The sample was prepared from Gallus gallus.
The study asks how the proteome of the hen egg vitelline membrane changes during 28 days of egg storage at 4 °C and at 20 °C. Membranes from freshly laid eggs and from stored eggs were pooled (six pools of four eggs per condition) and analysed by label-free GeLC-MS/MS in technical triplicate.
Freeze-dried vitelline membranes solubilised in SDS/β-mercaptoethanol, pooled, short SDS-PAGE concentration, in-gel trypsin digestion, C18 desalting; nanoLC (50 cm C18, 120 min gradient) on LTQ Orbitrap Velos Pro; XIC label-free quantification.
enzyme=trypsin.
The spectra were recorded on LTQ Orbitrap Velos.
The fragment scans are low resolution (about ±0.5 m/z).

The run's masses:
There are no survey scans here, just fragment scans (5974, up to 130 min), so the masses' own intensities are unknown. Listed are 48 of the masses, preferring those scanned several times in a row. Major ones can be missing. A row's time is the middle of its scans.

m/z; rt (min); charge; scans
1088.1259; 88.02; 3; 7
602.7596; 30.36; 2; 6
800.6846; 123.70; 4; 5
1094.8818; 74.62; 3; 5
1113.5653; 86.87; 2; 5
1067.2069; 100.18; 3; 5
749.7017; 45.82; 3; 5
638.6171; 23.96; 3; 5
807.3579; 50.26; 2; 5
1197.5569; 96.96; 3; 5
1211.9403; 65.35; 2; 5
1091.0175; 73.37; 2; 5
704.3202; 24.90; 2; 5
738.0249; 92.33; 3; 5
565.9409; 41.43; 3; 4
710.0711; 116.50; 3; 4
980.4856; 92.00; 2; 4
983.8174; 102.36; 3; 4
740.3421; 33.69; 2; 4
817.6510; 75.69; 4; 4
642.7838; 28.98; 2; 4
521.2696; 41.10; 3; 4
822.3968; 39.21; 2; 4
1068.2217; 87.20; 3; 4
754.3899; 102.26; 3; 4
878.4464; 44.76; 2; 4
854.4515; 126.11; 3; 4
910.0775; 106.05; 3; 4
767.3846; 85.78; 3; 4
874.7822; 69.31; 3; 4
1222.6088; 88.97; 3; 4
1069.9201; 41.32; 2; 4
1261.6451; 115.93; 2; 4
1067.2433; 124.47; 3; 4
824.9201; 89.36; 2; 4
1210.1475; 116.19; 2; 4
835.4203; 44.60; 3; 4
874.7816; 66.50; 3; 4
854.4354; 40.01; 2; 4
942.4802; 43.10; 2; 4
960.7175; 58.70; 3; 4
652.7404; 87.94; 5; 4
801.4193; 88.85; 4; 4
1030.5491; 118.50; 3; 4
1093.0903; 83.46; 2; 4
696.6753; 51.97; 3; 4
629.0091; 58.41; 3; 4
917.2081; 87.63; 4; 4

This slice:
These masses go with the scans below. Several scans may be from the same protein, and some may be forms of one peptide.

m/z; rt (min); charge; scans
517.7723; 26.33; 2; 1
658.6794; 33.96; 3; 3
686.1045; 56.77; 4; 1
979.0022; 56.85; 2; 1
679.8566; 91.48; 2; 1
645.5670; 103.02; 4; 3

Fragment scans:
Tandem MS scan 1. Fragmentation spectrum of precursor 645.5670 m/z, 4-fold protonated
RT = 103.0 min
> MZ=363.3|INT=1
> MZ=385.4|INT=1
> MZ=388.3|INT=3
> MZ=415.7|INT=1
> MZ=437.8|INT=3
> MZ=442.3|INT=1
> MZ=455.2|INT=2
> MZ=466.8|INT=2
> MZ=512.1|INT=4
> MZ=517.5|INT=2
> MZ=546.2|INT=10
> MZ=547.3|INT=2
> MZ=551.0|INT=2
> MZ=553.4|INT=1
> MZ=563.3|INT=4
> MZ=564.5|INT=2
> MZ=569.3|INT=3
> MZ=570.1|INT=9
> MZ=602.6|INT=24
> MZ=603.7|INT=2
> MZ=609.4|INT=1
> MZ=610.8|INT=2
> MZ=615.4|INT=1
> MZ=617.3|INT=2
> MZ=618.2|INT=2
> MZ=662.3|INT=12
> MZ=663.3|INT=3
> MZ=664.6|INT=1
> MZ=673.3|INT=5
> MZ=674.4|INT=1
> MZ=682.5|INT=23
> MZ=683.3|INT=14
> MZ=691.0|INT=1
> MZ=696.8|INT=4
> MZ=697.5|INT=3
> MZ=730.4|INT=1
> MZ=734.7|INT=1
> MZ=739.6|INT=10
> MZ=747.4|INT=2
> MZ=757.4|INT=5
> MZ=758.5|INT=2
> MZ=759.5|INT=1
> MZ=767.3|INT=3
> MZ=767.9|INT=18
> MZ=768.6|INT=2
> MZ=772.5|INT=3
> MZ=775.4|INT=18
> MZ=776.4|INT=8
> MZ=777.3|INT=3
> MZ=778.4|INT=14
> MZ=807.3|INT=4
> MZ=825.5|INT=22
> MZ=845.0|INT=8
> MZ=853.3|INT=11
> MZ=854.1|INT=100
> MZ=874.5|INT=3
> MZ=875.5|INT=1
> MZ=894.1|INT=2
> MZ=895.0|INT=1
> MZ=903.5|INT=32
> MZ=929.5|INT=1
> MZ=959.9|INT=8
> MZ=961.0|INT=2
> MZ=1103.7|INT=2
Top hit: C[+57.0215]SDEAVLVGDGLSWGRFGPWSKR
Match confidence: secure, 99%
Next best: nothing close
Fragment ions: {"602.6": "y16^3", "682.5": "y11^2", "767.9": "y13^2", "775.4": "b7", "778.4": "y21^3", "662.3": "b6", "853.3": "y15^2", "959.9": "y17^2", "776.4": "b7 M+1", "757.4": "b7-18", "563.3": "b5", "874.5": "b8", "663.3": "b6 M+1", "517.5": "y8^2", "758.5": "b7-18 M+1", "875.5": "b8 M+1"}

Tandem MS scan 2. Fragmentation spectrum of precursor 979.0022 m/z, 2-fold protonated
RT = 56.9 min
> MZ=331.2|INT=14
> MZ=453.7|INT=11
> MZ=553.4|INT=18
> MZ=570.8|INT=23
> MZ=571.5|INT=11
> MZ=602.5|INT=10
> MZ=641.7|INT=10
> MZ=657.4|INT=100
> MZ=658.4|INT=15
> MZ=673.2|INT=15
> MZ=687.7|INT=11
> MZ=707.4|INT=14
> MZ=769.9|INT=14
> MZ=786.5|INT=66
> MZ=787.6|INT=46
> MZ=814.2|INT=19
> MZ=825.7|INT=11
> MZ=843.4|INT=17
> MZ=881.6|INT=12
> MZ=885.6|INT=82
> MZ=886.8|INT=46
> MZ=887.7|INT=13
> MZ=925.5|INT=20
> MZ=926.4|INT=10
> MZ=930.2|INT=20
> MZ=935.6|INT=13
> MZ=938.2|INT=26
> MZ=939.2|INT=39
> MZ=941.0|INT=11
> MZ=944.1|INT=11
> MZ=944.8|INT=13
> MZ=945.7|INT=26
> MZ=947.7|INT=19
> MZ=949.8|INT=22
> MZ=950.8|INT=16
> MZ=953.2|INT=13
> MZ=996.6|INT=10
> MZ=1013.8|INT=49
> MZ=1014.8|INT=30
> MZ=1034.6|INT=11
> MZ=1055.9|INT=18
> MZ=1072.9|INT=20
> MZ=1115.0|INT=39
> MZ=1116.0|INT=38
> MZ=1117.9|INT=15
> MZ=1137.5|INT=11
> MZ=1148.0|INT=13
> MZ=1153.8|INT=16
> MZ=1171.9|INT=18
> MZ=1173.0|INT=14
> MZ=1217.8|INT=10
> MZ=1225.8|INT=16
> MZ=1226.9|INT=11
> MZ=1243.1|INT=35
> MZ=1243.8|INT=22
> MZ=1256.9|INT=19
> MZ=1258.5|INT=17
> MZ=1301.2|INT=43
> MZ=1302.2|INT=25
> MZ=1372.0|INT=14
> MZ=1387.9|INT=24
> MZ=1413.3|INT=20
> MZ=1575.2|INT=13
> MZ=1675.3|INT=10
Top hit: C[+39.9949]KIC[+57.0215]GLQTKVESPQGLR
Match confidence: favoured, 70%
Next best: nothing close
Fragment ions: {"657.4": "y6", "885.6": "y8", "786.5": "y7", "1013.8": "y9", "886.8": "y8 M+1", "1115.0": "y10", "1243.1": "y11", "1014.8": "y9 M+1", "1387.9": "b12", "570.8": "y5", "1413.3": "y13", "1072.9": "b9", "1171.9": "b10", "1055.9": "b9-17", "1225.8": "y11-17", "1153.8": "b10-18", "658.4": "y6 M+1", "707.4": "y13^2", "1173.0": "b10 M+1", "944.8": "b8", "1226.9": "y11-17 M+1", "825.7": "b7-18", "687.7": "a6", "602.5": "b5"}

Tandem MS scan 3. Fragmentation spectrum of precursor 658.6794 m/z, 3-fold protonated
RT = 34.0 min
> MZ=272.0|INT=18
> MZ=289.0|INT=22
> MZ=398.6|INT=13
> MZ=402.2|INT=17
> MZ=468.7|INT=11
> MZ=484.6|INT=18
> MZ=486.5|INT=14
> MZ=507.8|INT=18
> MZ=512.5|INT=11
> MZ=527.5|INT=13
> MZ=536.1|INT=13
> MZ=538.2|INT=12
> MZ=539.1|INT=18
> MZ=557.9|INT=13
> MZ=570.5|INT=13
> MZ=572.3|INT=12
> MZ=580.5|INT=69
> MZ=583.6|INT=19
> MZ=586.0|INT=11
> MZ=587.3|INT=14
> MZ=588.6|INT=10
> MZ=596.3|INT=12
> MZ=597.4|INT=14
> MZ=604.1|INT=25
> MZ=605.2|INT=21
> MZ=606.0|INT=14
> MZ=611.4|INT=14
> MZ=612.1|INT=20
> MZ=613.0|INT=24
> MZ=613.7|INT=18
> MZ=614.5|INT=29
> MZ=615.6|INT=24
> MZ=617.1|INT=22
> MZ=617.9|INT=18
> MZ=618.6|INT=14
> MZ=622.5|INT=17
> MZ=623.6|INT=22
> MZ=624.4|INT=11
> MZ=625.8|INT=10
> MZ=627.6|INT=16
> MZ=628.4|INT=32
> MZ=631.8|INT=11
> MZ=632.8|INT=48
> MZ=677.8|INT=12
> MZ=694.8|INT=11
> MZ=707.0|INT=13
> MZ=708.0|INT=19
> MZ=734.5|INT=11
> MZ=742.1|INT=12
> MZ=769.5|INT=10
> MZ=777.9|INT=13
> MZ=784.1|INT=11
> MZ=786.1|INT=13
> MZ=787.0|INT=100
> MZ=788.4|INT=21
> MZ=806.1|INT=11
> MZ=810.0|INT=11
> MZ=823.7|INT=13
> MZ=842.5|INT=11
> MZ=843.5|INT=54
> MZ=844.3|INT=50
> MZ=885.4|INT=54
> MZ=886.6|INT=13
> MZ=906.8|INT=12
Top hit: C[+57.0215]KIC[+57.0215]GLQTKVESPQGLR
Match confidence: secure, 99%
Next best: nothing close
Fragment ions: {"787.0": "y14^2", "843.5": "y15^2", "885.4": "y8", "289.0": "b2", "402.2": "b3", "570.5": "y5", "707.0": "y13^2", "886.6": "y8 M+1", "557.9": "y10^2"}

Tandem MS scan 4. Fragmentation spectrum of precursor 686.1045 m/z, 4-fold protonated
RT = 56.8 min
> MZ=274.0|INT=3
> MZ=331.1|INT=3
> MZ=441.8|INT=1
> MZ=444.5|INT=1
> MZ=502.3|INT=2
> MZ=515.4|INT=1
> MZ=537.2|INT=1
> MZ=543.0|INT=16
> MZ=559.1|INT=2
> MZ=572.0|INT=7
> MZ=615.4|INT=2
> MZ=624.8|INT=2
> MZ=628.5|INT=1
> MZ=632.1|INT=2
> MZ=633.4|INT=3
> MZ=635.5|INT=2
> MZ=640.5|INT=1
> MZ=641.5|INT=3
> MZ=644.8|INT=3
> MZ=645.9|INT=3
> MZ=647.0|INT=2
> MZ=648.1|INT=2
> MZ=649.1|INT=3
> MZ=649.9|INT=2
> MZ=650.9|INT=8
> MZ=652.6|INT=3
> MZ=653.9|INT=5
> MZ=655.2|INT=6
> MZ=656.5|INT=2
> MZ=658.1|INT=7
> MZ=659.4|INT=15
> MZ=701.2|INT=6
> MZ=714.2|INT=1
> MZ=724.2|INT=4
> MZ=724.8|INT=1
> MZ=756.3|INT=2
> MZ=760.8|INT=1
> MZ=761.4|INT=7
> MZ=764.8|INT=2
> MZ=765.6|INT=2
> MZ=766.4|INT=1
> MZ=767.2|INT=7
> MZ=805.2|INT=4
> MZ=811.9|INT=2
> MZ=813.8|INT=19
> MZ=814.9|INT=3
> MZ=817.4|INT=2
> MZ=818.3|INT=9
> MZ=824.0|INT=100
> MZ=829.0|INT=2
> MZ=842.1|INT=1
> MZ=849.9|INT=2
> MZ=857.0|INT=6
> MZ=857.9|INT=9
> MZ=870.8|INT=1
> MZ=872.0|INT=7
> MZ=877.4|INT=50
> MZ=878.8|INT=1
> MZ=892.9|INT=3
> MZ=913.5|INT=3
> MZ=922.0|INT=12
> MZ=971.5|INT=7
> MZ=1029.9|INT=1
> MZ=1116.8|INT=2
Top hit: IC[+57.0215]GLQTKVESPQGLRDD[+57.0215]TALNNVR
Match confidence: outside chance, 35%
Next best: IC[+57.0215]GLQTKVESPQGLRD[+57.0215]DTALNNVR (outside chance, 35%)
Too few site-determining ions to place the modification firmly.
Fragment ions (top candidate): {"813.8": "y14^2", "543.0": "y14^3", "857.0": "y15^2", "655.2": "b6-18", "331.1": "b3", "615.4": "y5", "502.3": "y4"}

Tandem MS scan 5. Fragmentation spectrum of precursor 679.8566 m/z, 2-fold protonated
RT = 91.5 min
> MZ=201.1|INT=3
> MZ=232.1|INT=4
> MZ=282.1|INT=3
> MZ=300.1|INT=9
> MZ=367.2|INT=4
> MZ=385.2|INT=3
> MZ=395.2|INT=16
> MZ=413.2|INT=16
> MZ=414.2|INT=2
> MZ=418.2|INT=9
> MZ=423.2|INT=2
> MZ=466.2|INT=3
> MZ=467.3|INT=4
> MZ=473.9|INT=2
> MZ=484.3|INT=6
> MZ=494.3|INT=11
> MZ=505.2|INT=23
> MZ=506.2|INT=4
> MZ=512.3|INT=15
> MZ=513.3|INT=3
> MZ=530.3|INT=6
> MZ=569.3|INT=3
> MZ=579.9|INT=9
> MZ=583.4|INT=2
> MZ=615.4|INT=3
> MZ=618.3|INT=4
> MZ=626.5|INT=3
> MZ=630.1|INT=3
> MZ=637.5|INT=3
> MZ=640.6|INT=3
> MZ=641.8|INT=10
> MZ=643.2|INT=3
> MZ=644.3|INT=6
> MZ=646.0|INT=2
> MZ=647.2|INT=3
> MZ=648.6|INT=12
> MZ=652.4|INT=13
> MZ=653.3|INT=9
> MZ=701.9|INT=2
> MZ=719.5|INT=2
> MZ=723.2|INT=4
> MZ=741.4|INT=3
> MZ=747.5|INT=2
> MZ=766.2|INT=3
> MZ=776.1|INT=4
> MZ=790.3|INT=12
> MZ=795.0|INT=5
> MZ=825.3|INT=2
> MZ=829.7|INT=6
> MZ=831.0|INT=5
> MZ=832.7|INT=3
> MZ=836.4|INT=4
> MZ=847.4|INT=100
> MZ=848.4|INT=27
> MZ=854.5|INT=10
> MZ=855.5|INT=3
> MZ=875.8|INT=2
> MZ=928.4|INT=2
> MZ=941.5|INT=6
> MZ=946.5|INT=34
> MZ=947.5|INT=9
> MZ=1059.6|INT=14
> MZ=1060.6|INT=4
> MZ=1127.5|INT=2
Top hit: EAVLVGDGLSWGR
Match confidence: secure, 99%
Next best: nothing close
Fragment ions: {"847.4": "y8", "946.5": "y9", "848.4": "y8 M+1", "505.2": "y4", "413.2": "b4", "395.2": "b4-18", "512.3": "b5", "1059.6": "y10", "790.3": "y7", "494.3": "b5-18", "854.5": "b9", "579.9": "y11^2", "418.2": "y3", "300.1": "b3", "947.5": "y9 M+1", "484.3": "a5", "530.3": "y10^2", "941.5": "b10", "836.4": "b9-18", "1060.6": "y10 M+1", "618.3": "y5", "506.2": "y4 M+1", "232.1": "y2", "741.4": "b8", "513.3": "b5 M+1", "569.3": "b6", "385.2": "a4", "855.5": "b9 M+1", "282.1": "b3-18", "615.4": "y12^2", "201.1": "b2", "414.2": "b4 M+1", "928.4": "y9-18", "1127.5": "b11"}

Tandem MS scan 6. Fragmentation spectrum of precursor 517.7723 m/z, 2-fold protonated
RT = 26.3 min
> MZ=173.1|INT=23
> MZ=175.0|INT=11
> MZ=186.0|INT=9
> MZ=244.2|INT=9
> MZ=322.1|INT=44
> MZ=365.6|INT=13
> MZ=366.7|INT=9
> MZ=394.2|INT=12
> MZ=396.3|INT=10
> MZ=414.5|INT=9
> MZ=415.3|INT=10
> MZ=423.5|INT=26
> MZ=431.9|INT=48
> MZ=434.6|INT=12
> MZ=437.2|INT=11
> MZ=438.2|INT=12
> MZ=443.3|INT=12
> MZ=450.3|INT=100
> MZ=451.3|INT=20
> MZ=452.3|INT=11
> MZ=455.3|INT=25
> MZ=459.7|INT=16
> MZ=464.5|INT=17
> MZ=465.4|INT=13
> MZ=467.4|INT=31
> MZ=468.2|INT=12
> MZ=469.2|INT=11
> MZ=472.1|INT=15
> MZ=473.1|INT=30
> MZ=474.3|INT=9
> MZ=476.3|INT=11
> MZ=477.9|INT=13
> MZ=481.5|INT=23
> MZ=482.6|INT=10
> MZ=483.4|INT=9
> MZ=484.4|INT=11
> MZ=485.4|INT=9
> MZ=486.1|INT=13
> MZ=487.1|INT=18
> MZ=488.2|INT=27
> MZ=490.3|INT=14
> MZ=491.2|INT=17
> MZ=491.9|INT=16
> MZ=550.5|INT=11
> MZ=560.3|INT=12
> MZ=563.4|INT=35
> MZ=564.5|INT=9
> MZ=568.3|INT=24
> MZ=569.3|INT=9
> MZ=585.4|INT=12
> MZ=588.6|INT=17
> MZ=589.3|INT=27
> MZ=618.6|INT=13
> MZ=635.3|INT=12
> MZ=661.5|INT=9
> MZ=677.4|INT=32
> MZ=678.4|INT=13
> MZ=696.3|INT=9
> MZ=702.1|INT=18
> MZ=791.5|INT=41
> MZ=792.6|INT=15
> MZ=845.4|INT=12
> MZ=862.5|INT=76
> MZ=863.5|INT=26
Top hit: TAANNIQFR
Match confidence: secure, 99%
Next best: nothing close
Fragment ions: {"450.3": "y3", "862.5": "y7", "431.9": "y7^2", "322.1": "y2", "791.5": "y6", "563.4": "y4", "677.4": "y5", "467.4": "y8^2", "863.5": "y7 M+1", "455.3": "b5-17", "568.3": "b6-17", "173.1": "b2", "451.3": "y3 M+1", "792.6": "y6 M+1", "678.4": "y5 M+1", "585.4": "b6", "845.4": "y7-17", "396.3": "y6^2", "569.3": "b6-17 M+1", "244.2": "b3", "564.5": "y4 M+1"}

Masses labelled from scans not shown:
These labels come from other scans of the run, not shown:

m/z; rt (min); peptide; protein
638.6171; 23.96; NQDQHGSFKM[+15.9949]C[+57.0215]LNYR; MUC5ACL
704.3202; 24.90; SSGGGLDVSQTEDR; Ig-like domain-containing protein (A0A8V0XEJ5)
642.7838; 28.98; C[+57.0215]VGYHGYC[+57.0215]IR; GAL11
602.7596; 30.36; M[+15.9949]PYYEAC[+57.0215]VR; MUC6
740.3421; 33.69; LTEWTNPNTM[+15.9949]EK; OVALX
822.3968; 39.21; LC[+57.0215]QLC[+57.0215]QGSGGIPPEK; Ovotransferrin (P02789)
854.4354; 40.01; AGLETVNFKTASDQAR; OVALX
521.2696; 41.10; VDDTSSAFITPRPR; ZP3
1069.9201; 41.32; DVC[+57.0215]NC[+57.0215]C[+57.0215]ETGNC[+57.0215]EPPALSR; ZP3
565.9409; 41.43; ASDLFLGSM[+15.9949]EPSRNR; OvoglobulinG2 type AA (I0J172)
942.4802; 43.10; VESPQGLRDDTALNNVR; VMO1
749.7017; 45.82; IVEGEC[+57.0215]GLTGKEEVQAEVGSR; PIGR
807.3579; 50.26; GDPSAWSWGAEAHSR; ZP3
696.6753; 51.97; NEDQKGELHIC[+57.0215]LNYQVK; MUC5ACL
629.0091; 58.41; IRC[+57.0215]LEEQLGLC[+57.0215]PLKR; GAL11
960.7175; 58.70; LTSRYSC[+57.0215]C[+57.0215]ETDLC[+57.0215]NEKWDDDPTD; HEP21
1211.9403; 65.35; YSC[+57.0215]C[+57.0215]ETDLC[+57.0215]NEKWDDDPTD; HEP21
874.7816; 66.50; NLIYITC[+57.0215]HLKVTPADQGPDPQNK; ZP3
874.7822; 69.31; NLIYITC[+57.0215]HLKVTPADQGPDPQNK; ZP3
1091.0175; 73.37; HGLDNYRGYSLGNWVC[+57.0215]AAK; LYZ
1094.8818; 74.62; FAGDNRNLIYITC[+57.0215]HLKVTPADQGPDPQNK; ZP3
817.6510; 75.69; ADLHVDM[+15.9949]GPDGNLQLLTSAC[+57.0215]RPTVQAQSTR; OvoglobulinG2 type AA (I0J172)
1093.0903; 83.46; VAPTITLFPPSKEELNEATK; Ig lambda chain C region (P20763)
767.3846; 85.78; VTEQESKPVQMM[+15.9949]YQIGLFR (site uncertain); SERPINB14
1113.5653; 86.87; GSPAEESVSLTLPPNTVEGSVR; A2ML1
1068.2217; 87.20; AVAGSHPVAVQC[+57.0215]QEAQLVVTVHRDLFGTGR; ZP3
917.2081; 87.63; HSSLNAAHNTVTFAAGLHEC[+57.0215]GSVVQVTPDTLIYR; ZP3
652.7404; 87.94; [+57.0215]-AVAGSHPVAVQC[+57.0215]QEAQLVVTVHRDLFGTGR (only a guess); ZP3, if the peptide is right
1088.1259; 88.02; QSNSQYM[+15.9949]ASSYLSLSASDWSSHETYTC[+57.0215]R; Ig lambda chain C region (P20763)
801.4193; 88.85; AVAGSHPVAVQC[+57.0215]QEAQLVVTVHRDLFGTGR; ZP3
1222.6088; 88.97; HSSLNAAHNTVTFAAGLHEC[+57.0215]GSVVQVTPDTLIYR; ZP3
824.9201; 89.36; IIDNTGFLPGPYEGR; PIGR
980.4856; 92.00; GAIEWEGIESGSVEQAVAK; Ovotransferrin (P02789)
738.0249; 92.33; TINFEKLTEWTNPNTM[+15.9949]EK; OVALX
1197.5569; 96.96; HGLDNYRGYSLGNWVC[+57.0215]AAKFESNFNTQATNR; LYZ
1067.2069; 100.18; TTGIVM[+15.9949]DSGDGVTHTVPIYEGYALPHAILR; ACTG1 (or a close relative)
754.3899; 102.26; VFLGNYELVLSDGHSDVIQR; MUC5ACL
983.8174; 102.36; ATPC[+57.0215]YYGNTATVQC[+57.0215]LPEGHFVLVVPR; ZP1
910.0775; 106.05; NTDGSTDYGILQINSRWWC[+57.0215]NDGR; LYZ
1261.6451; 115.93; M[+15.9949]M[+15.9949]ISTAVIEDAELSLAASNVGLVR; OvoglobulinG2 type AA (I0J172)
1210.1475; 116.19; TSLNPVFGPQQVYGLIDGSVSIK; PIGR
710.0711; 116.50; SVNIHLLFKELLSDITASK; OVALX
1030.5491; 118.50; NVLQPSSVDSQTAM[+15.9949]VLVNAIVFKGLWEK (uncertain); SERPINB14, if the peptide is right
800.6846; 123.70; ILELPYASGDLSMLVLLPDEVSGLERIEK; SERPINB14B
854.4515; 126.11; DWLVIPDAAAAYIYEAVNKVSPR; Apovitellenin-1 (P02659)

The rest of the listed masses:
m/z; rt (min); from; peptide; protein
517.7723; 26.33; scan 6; TAANNIQFR; VMO1
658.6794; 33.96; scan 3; C[+57.0215]KIC[+57.0215]GLQTKVESPQGLR; VMO1
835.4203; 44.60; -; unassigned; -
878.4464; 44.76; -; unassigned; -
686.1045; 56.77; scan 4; IC[+57.0215]GLQTKVESPQGLRDD[+57.0215]TALNNVR (only a guess); VMO1, if the peptide is right
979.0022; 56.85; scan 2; C[+39.9949]KIC[+57.0215]GLQTKVESPQGLR (uncertain); VMO1, if the peptide is right
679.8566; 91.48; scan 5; EAVLVGDGLSWGR; VMO1
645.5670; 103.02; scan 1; C[+57.0215]SDEAVLVGDGLSWGRFGPWSKR; VMO1
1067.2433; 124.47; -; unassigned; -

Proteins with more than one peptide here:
- Scans 1, 3, 5 and 6: 4 peptides of Vitelline membrane outer layer protein 1 (VMO1, P41366). These scans cover residues 121-169 of its 183 residues. Scans 2 and 4 may belong here too.